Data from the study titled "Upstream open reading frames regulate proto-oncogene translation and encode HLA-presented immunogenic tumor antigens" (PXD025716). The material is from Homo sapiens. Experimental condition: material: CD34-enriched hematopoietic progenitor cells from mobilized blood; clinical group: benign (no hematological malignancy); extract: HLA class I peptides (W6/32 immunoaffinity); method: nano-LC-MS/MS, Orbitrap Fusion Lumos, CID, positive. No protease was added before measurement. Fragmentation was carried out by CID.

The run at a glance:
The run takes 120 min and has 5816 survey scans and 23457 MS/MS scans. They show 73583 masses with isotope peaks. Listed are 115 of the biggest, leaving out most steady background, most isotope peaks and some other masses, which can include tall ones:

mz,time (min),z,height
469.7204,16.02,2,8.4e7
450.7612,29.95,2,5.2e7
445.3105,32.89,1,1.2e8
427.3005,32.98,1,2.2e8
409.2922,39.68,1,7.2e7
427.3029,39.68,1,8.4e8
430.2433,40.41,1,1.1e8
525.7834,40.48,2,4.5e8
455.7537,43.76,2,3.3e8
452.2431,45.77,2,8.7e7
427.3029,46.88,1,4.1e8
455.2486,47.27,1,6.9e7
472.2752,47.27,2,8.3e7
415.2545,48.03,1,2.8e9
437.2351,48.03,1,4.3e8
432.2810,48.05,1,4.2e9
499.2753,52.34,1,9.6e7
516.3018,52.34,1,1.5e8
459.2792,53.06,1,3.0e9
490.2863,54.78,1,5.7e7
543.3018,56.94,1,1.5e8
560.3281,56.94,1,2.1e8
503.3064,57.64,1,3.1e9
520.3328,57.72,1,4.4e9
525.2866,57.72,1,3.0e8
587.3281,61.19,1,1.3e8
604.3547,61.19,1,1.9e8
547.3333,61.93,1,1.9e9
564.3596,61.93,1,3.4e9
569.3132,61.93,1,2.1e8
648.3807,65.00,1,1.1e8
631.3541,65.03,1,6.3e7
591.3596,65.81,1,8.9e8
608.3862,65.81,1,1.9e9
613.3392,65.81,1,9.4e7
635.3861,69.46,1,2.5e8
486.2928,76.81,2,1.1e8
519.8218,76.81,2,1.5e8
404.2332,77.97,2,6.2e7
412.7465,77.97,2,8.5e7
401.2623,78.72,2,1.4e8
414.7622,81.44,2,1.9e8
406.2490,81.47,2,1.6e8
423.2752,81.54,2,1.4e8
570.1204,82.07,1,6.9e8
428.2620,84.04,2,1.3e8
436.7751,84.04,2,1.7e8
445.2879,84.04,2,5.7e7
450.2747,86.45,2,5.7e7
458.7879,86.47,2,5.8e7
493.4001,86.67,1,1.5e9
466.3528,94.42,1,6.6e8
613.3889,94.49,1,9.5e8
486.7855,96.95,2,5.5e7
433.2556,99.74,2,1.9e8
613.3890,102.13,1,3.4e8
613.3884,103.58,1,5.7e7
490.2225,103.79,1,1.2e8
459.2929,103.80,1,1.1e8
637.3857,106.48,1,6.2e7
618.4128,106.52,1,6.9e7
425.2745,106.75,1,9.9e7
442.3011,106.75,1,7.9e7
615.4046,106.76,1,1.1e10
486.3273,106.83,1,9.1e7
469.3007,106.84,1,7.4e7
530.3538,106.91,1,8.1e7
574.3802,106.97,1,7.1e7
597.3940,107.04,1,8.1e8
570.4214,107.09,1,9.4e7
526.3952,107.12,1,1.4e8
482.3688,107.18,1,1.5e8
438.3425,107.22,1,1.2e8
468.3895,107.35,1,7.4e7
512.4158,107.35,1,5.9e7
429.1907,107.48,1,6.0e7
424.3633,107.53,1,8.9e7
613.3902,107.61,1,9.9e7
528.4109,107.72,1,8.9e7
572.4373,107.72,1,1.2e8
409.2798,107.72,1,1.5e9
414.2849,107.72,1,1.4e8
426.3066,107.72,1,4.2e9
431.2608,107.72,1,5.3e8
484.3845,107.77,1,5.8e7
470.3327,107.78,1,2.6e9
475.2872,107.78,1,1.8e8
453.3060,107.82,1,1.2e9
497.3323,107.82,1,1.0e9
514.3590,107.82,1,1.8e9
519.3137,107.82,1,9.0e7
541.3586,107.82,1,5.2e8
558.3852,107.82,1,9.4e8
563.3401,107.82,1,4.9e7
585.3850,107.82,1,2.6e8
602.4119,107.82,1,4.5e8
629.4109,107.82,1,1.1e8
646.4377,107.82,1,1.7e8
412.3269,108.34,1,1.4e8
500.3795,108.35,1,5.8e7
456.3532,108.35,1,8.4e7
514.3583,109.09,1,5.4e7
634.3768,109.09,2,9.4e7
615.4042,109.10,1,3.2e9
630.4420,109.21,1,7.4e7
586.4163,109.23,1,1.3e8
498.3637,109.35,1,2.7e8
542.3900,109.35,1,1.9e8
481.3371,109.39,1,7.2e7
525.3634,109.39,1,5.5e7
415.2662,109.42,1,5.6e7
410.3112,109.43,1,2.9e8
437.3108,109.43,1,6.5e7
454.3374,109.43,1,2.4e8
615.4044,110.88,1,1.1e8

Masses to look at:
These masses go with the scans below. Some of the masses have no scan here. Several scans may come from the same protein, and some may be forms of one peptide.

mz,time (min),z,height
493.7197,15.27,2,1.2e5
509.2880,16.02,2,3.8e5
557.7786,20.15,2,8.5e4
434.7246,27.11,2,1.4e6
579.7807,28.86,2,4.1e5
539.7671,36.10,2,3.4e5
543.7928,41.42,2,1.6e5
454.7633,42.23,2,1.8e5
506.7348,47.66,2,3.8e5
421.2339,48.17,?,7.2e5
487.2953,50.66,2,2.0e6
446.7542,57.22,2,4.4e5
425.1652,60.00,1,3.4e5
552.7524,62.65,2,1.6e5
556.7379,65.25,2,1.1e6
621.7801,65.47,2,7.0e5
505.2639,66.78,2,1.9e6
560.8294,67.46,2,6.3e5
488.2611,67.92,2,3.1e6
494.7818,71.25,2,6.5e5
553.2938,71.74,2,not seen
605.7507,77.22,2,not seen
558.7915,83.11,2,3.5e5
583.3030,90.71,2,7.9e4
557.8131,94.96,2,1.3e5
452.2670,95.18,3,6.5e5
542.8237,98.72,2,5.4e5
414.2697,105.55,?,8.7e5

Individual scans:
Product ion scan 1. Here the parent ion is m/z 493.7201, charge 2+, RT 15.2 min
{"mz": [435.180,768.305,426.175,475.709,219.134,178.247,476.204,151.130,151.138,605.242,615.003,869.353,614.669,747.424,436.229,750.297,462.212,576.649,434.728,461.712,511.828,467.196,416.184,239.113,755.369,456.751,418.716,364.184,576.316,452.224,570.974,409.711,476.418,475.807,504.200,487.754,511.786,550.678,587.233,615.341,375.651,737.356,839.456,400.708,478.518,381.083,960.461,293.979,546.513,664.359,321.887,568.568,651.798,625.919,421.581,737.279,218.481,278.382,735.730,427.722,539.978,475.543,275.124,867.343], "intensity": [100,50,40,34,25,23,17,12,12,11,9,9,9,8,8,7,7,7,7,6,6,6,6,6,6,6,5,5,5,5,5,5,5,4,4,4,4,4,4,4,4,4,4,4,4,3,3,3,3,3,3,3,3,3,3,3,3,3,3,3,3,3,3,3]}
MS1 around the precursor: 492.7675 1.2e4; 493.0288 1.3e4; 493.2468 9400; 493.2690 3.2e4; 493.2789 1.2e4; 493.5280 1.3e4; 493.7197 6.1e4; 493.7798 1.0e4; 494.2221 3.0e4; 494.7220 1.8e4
Peak identities: 219.13 = y2 +TV; 275.12 = b2 +HH; 605.24 = b5 +DNT; 768.31 = b6 +Y; 869.35 = b7 +T; 435.18 = b7^2; 364.18 = y3-18; 416.18 = y7-18^2; 587.23 = b5-18; 750.30 = b6-18; 375.65 = b6-18^2; 426.18 = b7-18^2
Likeliest peptide: HHDNTYTV
Confidence: very strong
Close rivals: none

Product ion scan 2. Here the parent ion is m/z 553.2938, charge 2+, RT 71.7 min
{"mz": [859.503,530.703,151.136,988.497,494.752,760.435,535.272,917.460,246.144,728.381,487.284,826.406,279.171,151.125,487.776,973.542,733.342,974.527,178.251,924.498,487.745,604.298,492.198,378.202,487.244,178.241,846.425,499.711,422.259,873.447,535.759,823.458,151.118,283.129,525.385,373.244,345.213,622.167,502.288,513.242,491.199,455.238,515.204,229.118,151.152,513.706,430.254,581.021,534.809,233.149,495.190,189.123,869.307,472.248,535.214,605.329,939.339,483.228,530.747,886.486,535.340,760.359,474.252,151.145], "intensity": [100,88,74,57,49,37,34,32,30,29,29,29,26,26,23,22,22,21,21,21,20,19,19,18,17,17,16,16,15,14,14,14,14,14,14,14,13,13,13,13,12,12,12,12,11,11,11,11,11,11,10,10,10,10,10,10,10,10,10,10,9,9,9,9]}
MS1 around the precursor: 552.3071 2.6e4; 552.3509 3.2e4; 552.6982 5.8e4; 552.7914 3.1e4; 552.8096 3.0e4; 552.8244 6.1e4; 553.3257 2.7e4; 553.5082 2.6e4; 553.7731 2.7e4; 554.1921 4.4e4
Peak identities: 189.12 = y2 +AV; 373.24 = y4 +LA; 502.29 = y5 +E; 728.38 = y7 +PE; 378.20 = b3 +YIT; 604.30 = b5 +PE; 733.34 = b6 +E; 846.43 = b7 +L; 917.46 = b8 +A; 988.50 = b9 +A; 924.50 = y9-18
Likeliest peptide: YITPEELAAV
Confidence: very strong
Close rivals: none

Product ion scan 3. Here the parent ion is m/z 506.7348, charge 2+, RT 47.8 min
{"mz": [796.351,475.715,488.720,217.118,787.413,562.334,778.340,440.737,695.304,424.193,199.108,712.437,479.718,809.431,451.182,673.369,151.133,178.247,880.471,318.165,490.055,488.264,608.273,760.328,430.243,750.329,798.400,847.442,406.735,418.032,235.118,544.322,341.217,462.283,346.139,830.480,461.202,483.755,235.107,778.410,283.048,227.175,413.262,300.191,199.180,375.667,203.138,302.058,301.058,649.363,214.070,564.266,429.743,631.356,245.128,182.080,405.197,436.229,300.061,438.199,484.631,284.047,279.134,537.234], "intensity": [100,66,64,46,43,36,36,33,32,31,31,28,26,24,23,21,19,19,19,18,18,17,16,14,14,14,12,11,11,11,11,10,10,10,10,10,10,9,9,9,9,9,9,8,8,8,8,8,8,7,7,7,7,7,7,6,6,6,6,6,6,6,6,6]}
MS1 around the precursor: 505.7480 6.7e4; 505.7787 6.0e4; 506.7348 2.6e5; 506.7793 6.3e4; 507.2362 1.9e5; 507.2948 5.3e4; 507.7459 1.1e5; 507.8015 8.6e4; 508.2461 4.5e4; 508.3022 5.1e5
Peak identities: 217.12 = y2 +PT; 318.17 = y3 +T; 405.20 = y4 +S; 245.13 = b2 +FP; 537.23 = b4 +YE; 608.27 = b5 +A; 695.30 = b6 +S; 796.35 = b7 +T; 199.11 = y2-18; 750.33 = y7-18; 778.34 = b7-18; 451.18 = internal YEAS; 461.20 = internal PYEA
Likeliest peptide: FPYEASTPT
Confidence: very strong
Close rivals: none

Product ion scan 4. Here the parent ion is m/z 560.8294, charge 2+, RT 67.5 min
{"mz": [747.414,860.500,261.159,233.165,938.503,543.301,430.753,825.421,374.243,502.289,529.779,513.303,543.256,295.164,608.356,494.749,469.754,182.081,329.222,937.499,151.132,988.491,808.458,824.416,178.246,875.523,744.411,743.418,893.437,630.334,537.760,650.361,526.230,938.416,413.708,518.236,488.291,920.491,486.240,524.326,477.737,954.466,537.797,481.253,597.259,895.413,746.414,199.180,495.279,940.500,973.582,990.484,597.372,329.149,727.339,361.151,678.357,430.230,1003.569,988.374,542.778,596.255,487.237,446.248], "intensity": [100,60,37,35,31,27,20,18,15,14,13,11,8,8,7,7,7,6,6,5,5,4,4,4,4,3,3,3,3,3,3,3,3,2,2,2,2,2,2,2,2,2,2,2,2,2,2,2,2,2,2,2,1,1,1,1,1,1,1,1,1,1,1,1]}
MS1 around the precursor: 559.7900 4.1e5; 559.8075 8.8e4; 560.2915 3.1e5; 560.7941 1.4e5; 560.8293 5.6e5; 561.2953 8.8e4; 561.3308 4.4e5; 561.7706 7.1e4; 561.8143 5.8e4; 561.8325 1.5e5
Peak identities: 513.30 = y5; 650.36 = y6 +H; 747.41 = y7 +P; 860.50 = y8 +L; 430.75 = y8^2; 973.58 = y9 +L; 261.16 = b2 +FL; 374.24 = b3 +L; 608.36 = b5 +PH; 1003.57 = b9; 502.29 = b9^2; 744.41 = b7-18; 233.17 = a2; 630.33 = internal PHPGLQ
Likeliest peptide: FLLPHPGLQV
Confidence: very strong
Close rivals: none

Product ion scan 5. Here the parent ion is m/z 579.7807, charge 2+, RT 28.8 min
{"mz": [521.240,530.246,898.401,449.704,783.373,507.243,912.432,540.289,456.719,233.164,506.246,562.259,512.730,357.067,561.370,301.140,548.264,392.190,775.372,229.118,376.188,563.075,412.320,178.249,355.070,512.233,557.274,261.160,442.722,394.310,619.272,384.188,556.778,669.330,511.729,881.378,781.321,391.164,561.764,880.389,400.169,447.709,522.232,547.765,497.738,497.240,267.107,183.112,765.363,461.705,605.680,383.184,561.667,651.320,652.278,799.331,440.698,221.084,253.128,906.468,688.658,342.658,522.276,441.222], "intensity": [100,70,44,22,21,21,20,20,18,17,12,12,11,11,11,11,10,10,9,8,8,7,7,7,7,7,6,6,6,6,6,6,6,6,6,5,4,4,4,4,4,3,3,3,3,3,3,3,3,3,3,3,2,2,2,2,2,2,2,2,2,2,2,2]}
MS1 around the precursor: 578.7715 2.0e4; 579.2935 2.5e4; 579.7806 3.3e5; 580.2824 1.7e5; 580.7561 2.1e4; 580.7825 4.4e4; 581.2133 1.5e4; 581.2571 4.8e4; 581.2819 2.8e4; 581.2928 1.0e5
Peak identities: 384.19 = y3 +HEV; 540.29 = y4 +R; 669.33 = y5 +E; 783.37 = y6 +N; 392.19 = y6^2; 898.40 = y7 +D; 449.70 = y7^2; 506.25 = y8^2 +L; 261.16 = b2 +FL; 376.19 = b3 +D; 619.27 = b5 +NE; 775.37 = b6 +R; 912.43 = b7 +H; 456.72 = b7^2; 521.24 = b8^2 +E; 229.12 = y2-18; 522.28 = y4-18; 651.32 = y5-18; 765.36 = y6-18; 383.18 = y6-18^2; 880.39 = y7-18; 881.38 = y7-17; 440.70 = y7-18^2; 497.24 = y8-18^2; 497.74 = y8-17^2; 512.23 = b8-18^2; 512.73 = b8-17^2; 233.16 = a2; 267.11 = internal HE
Likeliest peptide: FLDNERHEV
Confidence: very strong
Close rivals: none

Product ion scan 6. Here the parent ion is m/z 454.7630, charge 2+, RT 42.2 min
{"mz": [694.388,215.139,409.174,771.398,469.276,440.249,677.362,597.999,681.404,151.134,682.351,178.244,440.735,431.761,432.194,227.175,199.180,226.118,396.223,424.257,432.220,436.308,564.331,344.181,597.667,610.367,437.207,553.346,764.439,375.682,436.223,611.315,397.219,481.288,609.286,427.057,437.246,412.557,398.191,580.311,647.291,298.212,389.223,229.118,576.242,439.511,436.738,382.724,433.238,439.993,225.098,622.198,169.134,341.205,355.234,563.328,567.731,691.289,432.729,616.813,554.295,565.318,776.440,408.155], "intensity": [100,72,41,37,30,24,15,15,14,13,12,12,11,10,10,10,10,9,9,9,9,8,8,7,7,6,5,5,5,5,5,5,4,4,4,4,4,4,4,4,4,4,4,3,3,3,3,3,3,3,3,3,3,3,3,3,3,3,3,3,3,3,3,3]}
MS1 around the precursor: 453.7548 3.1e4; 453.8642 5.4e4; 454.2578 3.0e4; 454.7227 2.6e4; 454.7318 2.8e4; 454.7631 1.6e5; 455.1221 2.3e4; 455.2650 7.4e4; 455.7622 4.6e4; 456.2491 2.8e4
Peak identities: 215.14 = y2 +PV; 440.25 = y4 +PQ; 554.30 = y5 +N; 611.32 = y6 +G; 682.35 = y7 +A; 227.18 = b2 +LI; 298.21 = b3 +A; 355.23 = b4 +G; 469.28 = b5 +N; 694.39 = b7 +PQ; 677.36 = b7-17; 199.18 = a2; 226.12 = internal PQ
Likeliest peptide: LIAGNPQPV
Confidence: very strong
Close rivals: none

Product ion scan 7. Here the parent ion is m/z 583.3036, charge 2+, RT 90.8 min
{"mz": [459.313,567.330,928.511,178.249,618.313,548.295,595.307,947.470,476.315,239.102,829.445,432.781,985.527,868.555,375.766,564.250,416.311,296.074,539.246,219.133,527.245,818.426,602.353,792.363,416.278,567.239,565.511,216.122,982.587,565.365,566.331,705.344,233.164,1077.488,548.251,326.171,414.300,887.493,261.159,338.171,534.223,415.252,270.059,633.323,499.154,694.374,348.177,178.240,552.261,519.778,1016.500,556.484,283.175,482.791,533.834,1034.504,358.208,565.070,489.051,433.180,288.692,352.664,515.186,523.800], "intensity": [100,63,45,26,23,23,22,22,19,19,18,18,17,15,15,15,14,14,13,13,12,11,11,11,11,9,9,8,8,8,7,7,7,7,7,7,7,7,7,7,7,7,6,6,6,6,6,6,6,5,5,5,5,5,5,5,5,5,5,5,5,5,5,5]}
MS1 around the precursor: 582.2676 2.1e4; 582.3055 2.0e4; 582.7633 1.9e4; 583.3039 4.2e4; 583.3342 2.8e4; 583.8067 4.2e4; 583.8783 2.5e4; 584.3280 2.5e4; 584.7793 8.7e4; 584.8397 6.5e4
Peak identities: 219.13 = y2 +SL; 348.18 = y3 +E; 548.30 = y5 +SL; 792.36 = y7 +DE; 261.16 = b2 +FL; 618.31 = b5 +LDE; 705.34 = b6 +S; 818.43 = b7 +L; 947.47 = b8 +E; 1034.50 = b9 +S; 1016.50 = b9-18; 233.16 = a2
Likeliest peptide: FLLDESLESL
Confidence: very strong
Close rivals: none
Probable second peptide in the scan: FPLDVGSIVGY (2+, m/z 583.81): 239.10 = y2; 338.17 = y3; 595.31 = y6; 694.37 = y7; 829.45 = b8; 928.51 = b9

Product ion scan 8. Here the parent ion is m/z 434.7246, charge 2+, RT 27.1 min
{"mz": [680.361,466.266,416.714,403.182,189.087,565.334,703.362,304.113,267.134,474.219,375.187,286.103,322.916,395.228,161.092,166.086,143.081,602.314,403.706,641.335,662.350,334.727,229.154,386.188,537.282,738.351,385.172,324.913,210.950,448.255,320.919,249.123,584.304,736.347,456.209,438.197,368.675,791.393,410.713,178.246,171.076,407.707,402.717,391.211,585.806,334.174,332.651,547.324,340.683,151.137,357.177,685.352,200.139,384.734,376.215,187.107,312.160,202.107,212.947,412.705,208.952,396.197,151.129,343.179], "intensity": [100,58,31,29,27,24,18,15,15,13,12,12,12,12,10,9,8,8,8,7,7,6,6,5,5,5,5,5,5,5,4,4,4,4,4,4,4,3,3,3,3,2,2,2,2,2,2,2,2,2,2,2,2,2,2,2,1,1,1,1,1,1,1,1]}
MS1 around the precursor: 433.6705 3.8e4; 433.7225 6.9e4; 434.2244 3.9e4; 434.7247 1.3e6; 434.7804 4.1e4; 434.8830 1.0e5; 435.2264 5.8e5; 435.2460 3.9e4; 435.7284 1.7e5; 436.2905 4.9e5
Peak identities: 166.09 = y1 +F; 267.13 = y2 +T; 395.23 = y3 +K; 466.27 = y4 +A; 565.33 = y5 +V; 680.36 = y6 +D; 340.68 = y6^2; 391.21 = y7^2 +T; 189.09 = b2 +ST; 304.11 = b3 +D; 403.18 = b4 +V; 474.22 = b5 +A; 602.31 = b6 +K; 703.36 = b7 +T; 249.12 = y2-18; 448.26 = y4-18; 547.32 = y5-18; 662.35 = y6-18; 171.08 = b2-18; 286.10 = b3-18; 385.17 = b4-18; 456.21 = b5-18; 584.30 = b6-18; 685.35 = b7-18; 343.18 = b7-18^2; 161.09 = a2; 375.19 = a4; 200.14 = internal AK
Likeliest peptide: STDVAKTF
Confidence: very strong
Close rivals: none

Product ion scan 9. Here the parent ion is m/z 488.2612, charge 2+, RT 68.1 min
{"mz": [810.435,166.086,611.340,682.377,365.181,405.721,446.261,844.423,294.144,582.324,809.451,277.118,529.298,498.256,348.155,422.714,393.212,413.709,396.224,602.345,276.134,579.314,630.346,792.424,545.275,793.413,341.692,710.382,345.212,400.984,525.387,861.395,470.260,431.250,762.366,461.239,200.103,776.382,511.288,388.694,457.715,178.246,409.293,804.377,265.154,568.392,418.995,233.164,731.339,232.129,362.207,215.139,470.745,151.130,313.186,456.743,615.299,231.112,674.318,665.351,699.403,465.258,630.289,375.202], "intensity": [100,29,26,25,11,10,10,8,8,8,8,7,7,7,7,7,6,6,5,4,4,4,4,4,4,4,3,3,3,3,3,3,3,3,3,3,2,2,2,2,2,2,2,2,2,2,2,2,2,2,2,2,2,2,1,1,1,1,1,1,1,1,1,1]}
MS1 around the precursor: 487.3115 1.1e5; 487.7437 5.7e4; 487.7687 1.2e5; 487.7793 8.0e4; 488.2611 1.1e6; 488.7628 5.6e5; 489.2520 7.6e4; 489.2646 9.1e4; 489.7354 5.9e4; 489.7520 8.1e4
Peak identities: 166.09 = y1 +F; 294.14 = y2 +Q; 365.18 = y3 +A; 498.26 = b5; 611.34 = b6 +I; 682.38 = b7 +A; 810.44 = b8 +Q; 276.13 = y2-18; 277.12 = y2-17; 348.16 = y3-17; 461.24 = y4-17; 844.42 = y8-18; 792.42 = b8-18; 793.41 = b8-17; 470.26 = a5; 200.10 = internal AQ; 313.19 = internal IAQ
Likeliest peptide: LPTADIAQF
Confidence: strong
Close rivals: TPLDAIAQF, very weak

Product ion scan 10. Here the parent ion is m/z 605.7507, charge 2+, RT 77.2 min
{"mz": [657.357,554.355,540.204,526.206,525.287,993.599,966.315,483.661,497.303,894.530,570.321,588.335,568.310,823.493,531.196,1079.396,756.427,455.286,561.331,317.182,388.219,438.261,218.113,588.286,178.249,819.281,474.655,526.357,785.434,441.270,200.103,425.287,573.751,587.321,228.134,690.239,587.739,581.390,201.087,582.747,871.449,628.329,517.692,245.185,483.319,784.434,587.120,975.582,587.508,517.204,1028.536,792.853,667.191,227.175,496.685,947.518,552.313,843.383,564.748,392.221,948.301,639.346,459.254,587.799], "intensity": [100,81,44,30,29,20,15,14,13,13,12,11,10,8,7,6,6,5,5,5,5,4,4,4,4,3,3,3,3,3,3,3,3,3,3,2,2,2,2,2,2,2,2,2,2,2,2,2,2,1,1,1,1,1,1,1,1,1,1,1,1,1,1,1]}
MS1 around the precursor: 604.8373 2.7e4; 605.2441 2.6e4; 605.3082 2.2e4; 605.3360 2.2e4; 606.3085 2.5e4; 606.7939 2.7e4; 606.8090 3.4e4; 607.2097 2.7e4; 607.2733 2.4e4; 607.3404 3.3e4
Peak identities: 245.19 = y2 +IL; 392.22 = y3 +M(ox); 690.24 = b6; 819.28 = b7 +E; 966.32 = b8 +M(ox); 1079.40 = b9 +I; 948.30 = b8-18; 573.75 = parent-64^2
Likeliest peptide: DLCENDEM(ox)IL
Confidence: strong
Close rivals: none
Probable second peptide in the scan: LLLDVPTAAVQA (2+, m/z 605.86): 218.11 = y2; 227.18 = b2; 317.18 = y3; 388.22 = y4; 455.29 = b4; 459.25 = y5; 554.36 = b5; 657.36 = y7; 756.43 = y8; 823.49 = b8; 871.45 = y9; 894.53 = b9; 993.60 = b10

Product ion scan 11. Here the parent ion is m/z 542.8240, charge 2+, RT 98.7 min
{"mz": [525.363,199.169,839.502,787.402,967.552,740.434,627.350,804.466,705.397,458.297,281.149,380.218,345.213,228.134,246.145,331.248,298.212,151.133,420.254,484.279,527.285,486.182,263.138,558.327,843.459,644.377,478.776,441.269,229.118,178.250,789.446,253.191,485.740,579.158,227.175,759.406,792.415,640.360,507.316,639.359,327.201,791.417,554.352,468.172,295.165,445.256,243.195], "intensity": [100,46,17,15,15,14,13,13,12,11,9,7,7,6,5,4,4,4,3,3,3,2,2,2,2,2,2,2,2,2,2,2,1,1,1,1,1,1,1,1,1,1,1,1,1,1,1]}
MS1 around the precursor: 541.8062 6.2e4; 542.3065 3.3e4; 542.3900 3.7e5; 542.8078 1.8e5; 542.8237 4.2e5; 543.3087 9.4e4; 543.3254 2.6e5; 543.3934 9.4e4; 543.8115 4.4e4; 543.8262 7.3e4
Peak identities: 246.15 = y2 +QV; 345.21 = y3 +V; 458.30 = y4 +L; 644.38 = y5 +W; 759.41 = y6 +D; 227.18 = b2 +IL; 441.27 = b4 +VD; 627.35 = b5 +W; 740.43 = b6 +L; 839.50 = b7 +V; 967.55 = b8 +Q; 228.13 = y2-18; 229.12 = y2-17; 327.20 = y3-18
Likeliest peptide: ILVDWLVQV
Confidence: very strong
Close rivals: none

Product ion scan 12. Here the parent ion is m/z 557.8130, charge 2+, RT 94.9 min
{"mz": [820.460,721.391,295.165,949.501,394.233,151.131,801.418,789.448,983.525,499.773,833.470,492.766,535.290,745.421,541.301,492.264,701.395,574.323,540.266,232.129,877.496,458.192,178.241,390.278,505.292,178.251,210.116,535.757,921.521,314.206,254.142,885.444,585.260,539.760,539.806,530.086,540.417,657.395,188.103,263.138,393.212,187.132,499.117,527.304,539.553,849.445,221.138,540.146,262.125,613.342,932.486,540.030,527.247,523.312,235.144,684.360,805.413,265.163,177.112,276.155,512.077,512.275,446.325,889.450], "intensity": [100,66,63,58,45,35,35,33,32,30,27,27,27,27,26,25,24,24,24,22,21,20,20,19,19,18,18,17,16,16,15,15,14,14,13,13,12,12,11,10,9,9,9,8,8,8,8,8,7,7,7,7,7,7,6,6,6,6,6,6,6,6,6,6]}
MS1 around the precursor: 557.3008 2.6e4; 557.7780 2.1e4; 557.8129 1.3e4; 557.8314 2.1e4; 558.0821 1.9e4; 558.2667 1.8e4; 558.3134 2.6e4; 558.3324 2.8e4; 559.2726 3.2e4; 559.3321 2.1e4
Peak identities: 295.17 = y2 +YL; 394.23 = y3 +V; 541.30 = y4 +F; 801.42 = y6 +PY; 314.21 = b3 +ILS; 574.32 = b5 +PY; 721.39 = b6 +F; 820.46 = b7 +V; 983.53 = b8 +Y
Likeliest peptide: ILSPYFVYL
Confidence: very strong
Close rivals: none

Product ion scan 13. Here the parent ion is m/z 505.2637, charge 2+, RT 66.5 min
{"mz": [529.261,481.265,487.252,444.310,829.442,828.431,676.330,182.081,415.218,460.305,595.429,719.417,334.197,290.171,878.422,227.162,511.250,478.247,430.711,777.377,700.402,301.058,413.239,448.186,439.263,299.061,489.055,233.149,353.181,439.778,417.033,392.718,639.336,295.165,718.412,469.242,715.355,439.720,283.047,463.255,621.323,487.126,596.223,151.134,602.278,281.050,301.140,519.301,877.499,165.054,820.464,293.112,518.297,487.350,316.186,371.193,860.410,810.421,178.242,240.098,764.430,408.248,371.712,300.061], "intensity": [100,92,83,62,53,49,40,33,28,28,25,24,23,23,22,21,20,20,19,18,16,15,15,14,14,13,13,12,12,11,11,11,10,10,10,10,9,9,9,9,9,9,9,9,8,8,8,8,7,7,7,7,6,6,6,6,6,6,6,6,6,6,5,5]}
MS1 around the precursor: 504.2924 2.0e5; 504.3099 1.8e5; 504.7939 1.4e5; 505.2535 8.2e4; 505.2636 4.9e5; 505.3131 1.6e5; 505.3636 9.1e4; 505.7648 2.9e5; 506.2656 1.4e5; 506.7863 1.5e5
Peak identities: 233.15 = y2 +TL; 334.20 = y3 +T; 481.27 = y4 +F; 639.34 = y6 +GT; 371.19 = b3 +EQL; 529.26 = b5 +GT; 676.33 = b6 +F; 777.38 = b7 +T; 878.42 = b8 +T; 316.19 = y3-18; 463.26 = y4-18; 621.32 = y6-18; 240.10 = b2-18; 353.18 = b3-18; 511.25 = b5-18; 860.41 = b8-18
Likeliest peptide: EQLGTFTTL
Confidence: very strong
Close rivals: none

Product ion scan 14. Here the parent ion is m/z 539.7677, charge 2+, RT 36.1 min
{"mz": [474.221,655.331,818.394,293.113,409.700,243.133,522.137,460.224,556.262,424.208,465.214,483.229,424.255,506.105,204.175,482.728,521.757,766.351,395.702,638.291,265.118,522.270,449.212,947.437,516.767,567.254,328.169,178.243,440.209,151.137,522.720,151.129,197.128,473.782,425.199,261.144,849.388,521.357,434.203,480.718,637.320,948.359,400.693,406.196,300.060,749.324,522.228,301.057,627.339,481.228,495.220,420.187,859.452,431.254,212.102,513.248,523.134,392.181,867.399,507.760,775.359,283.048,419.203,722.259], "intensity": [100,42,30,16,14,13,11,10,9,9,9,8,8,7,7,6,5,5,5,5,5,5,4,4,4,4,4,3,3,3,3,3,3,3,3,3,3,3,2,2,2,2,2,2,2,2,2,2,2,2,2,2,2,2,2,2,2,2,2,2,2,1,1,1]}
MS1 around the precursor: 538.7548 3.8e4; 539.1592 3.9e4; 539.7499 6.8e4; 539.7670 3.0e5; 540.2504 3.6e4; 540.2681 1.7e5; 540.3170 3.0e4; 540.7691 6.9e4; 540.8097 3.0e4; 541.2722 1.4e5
Peak identities: 261.14 = y2 +EL; 424.21 = y3 +Y; 775.36 = y6 +DHV; 419.20 = b3 +FRD; 556.26 = b4 +H; 655.33 = b5 +V; 328.17 = b5^2; 818.39 = b6 +Y; 409.70 = b6^2; 947.44 = b7 +E; 474.22 = b7^2; 243.13 = y2-18; 406.20 = y3-18; 637.32 = b5-18; 400.69 = b6-18^2; 465.21 = b7-18^2; 627.34 = a5; 265.12 = internal YE-28; 293.11 = internal YE; 392.18 = internal VYE
Likeliest peptide: FRDHVYEL
Confidence: very strong
Close rivals: none

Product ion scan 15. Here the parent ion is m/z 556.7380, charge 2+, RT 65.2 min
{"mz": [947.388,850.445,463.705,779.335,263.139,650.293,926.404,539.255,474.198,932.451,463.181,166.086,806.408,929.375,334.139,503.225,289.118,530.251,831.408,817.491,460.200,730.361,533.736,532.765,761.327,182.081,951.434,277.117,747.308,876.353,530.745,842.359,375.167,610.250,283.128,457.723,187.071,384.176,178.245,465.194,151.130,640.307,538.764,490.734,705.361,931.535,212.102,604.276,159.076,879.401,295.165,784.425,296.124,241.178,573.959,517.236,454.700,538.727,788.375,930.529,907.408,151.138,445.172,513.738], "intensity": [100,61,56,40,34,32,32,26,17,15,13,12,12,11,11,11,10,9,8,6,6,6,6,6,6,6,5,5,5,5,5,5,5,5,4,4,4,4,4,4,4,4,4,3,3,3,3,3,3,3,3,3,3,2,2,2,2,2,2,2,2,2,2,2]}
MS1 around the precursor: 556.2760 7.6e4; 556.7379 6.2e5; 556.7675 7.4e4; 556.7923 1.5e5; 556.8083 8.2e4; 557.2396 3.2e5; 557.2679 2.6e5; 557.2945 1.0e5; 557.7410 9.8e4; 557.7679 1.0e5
Peak identities: 166.09 = y1 +F; 503.23 = y4 +HEA; 650.29 = y5 +F; 779.34 = y6 +E; 926.40 = y7 +F; 463.71 = y7^2; 187.07 = b2 +DA; 334.14 = b3 +F; 463.18 = b4 +E; 610.25 = b5 +F; 747.31 = b6 +H; 876.35 = b7 +E; 947.39 = b8 +A; 474.20 = b8^2; 761.33 = y6-18; 454.70 = y7-18^2; 445.17 = b4-18; 929.38 = b8-18; 465.19 = b8-18^2; 159.08 = a2; 277.12 = internal FE
Likeliest peptide: DAFEFHEAF
Confidence: very strong
Close rivals: none

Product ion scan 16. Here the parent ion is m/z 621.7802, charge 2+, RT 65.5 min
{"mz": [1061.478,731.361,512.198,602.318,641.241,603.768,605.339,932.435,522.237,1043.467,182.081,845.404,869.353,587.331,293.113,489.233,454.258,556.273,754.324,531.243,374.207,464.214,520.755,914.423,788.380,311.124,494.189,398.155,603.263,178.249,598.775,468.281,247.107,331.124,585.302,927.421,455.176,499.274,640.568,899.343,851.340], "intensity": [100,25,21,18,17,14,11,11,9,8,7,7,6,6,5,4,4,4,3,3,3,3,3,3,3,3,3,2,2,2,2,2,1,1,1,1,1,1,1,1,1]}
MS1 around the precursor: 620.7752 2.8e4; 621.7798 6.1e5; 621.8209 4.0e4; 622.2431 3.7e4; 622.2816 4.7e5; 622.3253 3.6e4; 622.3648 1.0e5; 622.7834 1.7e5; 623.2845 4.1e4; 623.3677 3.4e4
Peak identities: 182.08 = y1 +Y; 311.12 = y2 +E; 398.16 = y3 +S; 455.18 = y4 +G; 512.20 = y5 +G; 641.24 = y6 +E; 754.32 = y7 +L; 869.35 = y8 +D; 374.21 = b3 +YPL; 489.23 = b4 +D; 602.32 = b5 +L; 731.36 = b6 +E; 788.38 = b7 +G; 845.40 = b8 +G; 932.44 = b9 +S; 1061.48 = b10 +E; 293.11 = y2-18; 494.19 = y5-18; 851.34 = y8-18; 914.42 = b9-18; 1043.47 = b10-18; 331.12 = internal EGGS
Likeliest peptide: YPLDLEGGSEY
Confidence: very strong
Close rivals: none

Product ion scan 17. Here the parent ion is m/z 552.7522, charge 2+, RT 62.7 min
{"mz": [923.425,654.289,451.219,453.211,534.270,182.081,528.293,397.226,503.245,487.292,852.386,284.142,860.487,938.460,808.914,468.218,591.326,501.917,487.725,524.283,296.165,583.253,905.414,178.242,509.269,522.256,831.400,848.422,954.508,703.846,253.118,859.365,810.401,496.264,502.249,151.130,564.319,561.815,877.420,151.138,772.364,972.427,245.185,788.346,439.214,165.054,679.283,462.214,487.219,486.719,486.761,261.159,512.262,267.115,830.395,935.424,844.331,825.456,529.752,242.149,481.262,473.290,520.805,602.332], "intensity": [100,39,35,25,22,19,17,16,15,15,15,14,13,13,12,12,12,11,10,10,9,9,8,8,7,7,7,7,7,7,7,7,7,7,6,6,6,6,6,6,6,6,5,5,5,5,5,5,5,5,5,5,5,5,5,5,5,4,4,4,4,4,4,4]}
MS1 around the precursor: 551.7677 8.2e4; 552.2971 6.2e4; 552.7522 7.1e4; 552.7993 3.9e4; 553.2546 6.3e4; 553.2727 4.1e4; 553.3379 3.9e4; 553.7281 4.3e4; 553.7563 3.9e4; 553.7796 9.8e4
Peak identities: 182.08 = y1 +Y; 253.12 = y2 +A; 451.22 = y4 +PT; 522.26 = y5 +A; 583.25 = b5; 654.29 = b6 +A; 852.39 = b8 +PT; 923.43 = b9 +A; 905.41 = b9-18
Likeliest peptide: SPWPDAPTAY
Confidence: very strong
Close rivals: none

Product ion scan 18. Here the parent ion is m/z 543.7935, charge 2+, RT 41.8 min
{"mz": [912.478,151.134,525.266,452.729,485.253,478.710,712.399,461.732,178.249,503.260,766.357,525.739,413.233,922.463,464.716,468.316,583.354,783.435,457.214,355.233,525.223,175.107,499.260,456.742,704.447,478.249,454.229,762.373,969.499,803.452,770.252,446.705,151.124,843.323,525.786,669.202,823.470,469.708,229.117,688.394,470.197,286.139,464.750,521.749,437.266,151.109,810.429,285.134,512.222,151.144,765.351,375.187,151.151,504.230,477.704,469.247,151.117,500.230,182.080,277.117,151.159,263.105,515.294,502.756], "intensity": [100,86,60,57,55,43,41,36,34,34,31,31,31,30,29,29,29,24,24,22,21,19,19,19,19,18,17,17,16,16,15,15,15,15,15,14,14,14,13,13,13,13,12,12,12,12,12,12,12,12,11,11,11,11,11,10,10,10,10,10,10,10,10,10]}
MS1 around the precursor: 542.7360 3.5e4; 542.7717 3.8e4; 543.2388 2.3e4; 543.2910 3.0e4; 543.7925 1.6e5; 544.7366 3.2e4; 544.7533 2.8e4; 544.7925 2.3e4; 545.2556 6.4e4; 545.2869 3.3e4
Peak identities: 175.11 = y2 +GV; 375.19 = y4 +AE; 504.23 = y5 +E; 583.35 = b5; 712.40 = b6 +E; 783.44 = b7 +A; 912.48 = b8 +E; 456.74 = b8^2; 969.50 = b9 +G; 485.25 = b9^2; 286.14 = y3-18
Likeliest peptide: ALRELEAEGV
Confidence: very strong
Close rivals: none

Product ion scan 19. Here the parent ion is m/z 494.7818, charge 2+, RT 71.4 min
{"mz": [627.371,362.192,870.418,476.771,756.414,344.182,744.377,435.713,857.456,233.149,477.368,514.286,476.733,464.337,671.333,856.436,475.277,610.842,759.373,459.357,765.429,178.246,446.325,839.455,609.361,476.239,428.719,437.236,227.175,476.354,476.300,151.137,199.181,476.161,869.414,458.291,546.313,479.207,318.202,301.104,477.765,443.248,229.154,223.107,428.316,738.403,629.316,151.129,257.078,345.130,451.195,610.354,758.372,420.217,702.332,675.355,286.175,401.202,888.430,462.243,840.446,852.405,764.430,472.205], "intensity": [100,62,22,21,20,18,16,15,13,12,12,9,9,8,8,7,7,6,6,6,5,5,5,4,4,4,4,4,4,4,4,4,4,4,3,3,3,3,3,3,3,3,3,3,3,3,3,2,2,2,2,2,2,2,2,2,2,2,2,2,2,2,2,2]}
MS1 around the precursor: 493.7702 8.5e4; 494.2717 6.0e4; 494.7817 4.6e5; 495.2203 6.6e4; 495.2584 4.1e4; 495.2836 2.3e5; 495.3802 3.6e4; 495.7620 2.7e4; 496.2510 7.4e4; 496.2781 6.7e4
Peak identities: 233.15 = y2 +TL; 362.19 = y3 +E; 475.28 = y4 +L; 546.31 = y5 +A; 675.36 = y6 +E; 227.18 = b2 +IL; 443.25 = b4 +SE; 514.29 = b5 +A; 627.37 = b6 +L; 756.41 = b7 +E; 857.46 = b8 +T; 344.18 = y3-18; 744.38 = y7-18; 609.36 = b6-18; 738.40 = b7-18; 839.46 = b8-18; 199.18 = a2; 401.20 = internal LSEA
Likeliest peptide: ILSEALETL
Confidence: very strong
Close rivals: none

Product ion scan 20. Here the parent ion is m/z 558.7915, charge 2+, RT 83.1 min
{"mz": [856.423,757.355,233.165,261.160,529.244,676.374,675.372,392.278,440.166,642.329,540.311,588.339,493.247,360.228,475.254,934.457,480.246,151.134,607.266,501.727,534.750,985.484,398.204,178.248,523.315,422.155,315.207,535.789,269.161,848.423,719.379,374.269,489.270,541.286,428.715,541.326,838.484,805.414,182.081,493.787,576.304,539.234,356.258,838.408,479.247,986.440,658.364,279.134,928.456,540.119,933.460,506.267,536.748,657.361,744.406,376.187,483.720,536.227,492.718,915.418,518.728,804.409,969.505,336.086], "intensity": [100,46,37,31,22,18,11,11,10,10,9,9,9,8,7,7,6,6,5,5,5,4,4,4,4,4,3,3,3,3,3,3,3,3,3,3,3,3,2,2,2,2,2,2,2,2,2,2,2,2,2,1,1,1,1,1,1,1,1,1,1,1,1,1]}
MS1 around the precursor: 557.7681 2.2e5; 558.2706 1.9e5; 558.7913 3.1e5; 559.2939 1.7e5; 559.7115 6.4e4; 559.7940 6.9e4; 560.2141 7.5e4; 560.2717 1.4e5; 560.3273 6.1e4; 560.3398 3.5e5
Peak identities: 269.16 = y2 +HL; 398.20 = y3 +E; 529.24 = y4 +M; 642.33 = y5 +I; 757.36 = y6 +D; 856.42 = y7 +V; 428.72 = y7^2; 969.51 = y8 +L; 261.16 = b2 +FL; 360.23 = b3 +V; 475.25 = b4 +D; 588.34 = b5 +I; 719.38 = b6 +M; 848.42 = b7 +E; 985.48 = b8 +H; 493.25 = b8^2; 838.41 = y7-18; 233.17 = a2
Likeliest peptide: FLVDIMEHL
Confidence: very strong
Close rivals: none
Probable second peptide in the scan: TVFDLVEEY (2+, m/z 557.77): 182.08 = y1; 440.17 = y3; 539.23 = y4; 576.30 = b5; 675.37 = b6; 804.41 = b7; 933.46 = b8

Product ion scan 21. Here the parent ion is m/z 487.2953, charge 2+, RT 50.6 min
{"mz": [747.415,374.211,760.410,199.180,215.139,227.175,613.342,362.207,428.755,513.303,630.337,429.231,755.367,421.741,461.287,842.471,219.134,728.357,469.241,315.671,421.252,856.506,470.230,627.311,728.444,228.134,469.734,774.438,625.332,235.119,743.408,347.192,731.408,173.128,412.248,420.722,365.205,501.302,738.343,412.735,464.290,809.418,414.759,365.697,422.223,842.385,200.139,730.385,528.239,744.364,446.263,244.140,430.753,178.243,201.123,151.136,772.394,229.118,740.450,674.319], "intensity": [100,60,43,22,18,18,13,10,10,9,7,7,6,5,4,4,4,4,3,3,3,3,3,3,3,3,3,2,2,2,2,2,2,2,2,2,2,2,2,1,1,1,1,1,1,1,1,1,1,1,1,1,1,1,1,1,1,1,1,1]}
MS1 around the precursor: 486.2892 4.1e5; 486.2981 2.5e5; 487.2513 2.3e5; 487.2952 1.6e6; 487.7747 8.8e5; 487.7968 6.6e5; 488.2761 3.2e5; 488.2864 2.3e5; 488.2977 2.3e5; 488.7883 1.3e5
Against scan 4, this peptide measures about 147.07 Da lighter. The peaks in common include scan 4's y5, y7 and y8^2. Shifted by that mass, divided by the ion's charge: that scan's b3 to 227.18 (b2 here), b5 to 461.29 (b4 here), b9 to 856.51 (b8 here), b9^2 to 428.76 (b8^2 here).
Peak identities: 513.30 = y5; 747.42 = y7 +PH; 374.21 = y7^2; 430.75 = y8^2 +L; 227.18 = b2 +LL; 461.29 = b4 +PH; 728.44 = b7 +PGL; 856.51 = b8 +Q; 428.76 = b8^2; 228.13 = y2-18; 229.12 = y2-17; 730.39 = y7-17; 365.70 = y7-17^2; 199.18 = a2; 235.12 = internal PH; 630.34 = internal PHPGLQ
Likeliest peptide: LLPHPGLQV
Confidence: very strong
Close rivals: none
Probable second peptide in the scan: SRAGLQFPV (2+, m/z 487.77): 215.14 = y2; 244.14 = b2; 362.21 = y3; 613.34 = b6; 731.41 = y7; 760.41 = b7

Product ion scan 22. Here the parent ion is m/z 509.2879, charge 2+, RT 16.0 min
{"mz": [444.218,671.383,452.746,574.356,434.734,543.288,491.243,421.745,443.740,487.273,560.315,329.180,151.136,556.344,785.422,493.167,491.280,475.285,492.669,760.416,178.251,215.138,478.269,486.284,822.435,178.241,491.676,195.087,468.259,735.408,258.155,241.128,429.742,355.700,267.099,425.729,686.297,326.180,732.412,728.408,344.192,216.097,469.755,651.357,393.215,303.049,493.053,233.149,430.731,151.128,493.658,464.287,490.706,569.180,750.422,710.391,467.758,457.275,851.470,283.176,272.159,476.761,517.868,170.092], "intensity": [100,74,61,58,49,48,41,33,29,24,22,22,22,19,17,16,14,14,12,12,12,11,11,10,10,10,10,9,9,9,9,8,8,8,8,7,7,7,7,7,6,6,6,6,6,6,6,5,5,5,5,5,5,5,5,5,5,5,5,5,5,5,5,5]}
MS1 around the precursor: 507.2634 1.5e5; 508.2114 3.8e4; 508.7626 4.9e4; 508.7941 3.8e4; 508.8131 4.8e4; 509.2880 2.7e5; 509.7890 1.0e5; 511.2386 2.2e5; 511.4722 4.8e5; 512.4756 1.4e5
Peak identities: 233.15 = y2 +TL; 475.29 = y5 +KGG; 574.36 = y6 +V; 760.42 = y8 +AD; 258.16 = b2 +TR; 444.22 = b4 +AD; 543.29 = b5 +V; 671.38 = b6 +K; 728.41 = b7 +G; 785.42 = b8 +G; 393.22 = b8^2; 443.74 = b9^2 +T; 215.14 = y2-18; 272.16 = y3-18; 329.18 = y4-18; 457.28 = y5-18; 556.34 = y6-18; 241.13 = b2-17; 710.39 = b7-18; 355.70 = b7-18^2; 434.73 = b9-18^2; 216.10 = internal GGT; 344.19 = internal KGGT
Likeliest peptide: TRADVKGGTL
Confidence: very strong
Close rivals: none

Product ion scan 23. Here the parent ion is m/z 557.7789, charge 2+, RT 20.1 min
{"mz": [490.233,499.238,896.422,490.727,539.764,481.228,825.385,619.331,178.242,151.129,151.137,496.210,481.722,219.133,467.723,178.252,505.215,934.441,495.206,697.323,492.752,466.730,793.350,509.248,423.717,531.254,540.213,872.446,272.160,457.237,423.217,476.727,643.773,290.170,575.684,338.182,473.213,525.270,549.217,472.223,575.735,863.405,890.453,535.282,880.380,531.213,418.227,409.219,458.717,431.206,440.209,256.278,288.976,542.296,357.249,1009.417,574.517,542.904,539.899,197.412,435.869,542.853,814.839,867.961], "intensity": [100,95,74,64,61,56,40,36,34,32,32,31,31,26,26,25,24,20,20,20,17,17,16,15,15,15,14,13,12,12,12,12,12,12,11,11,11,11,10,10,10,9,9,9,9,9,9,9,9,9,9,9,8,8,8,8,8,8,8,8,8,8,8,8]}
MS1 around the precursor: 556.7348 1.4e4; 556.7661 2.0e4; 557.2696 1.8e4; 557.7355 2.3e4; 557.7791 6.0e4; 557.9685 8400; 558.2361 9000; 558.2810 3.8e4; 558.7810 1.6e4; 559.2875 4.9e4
Peak identities: 219.13 = y2 +TV; 290.17 = y3 +A; 418.23 = y4 +Q; 890.45 = y9; 338.18 = b3 +SHI; 509.25 = b5 +GN; 697.32 = b7 +ST; 825.39 = b8 +Q; 896.42 = b9 +A; 499.24 = b10^2 +T; 272.16 = y3-18; 872.45 = y9-18; 490.23 = b10-18^2; 490.73 = b10-17^2
Likeliest peptide: SHIGNSTQATV
Confidence: very strong
Close rivals: none

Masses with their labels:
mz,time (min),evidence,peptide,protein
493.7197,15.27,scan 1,HHDNTYTV,FLNA
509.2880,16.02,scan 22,TRADVKGGTL,UGP2
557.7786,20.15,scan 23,SHIGNSTQATV,ATL3
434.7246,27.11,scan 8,STDVAKTF,LCP1
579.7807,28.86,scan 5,FLDNERHEV,PKN1
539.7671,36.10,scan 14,FRDHVYEL,NCKAP1L
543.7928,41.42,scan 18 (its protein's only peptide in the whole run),ALRELEAEGV,MICAL1 (rests on one peptide)
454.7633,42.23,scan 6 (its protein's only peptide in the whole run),LIAGNPQPV,CSTF2 (rests on one peptide)
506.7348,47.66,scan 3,FPYEASTPT,TMPO
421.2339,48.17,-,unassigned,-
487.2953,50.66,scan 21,LLPHPGLQV,ATL3
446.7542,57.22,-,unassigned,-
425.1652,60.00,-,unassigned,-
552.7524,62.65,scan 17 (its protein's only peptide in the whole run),SPWPDAPTAY,UBP1 (rests on one peptide)
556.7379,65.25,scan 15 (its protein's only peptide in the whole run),DAFEFHEAF,HADHB (rests on one peptide)
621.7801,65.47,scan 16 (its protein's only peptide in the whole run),YPLDLEGGSEY,FTSJ1 (rests on one peptide)
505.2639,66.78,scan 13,EQLGTFTTL,PPP2R1A
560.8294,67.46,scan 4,FLLPHPGLQV,ATL3
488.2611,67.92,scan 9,LPTADIAQF,ARFGAP2
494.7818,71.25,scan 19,ILSEALETL,OSBPL1A
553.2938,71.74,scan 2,YITPEELAAV,DDRGK1
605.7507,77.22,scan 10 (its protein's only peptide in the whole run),DLCENDEM(ox)IL,TDRD15 (rests on one peptide)
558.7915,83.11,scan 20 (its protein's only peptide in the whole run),FLVDIMEHL,EPM2AIP1 (rests on one peptide)
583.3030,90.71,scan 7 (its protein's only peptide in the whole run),FLLDESLESL,UBE4B (rests on one peptide)
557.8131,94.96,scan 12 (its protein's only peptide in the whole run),ILSPYFVYL,SLC22A5 (rests on one peptide)
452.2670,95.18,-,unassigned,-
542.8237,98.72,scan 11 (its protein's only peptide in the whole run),ILVDWLVQV,CCNB2 (rests on one peptide)
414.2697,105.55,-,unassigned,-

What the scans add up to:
- Scans 4, 21 and 23: 3 peptides of Atlastin-3 (ATL3, Q6DD88). These scans cover residues 263-272 and 516-526 of its 541 residues.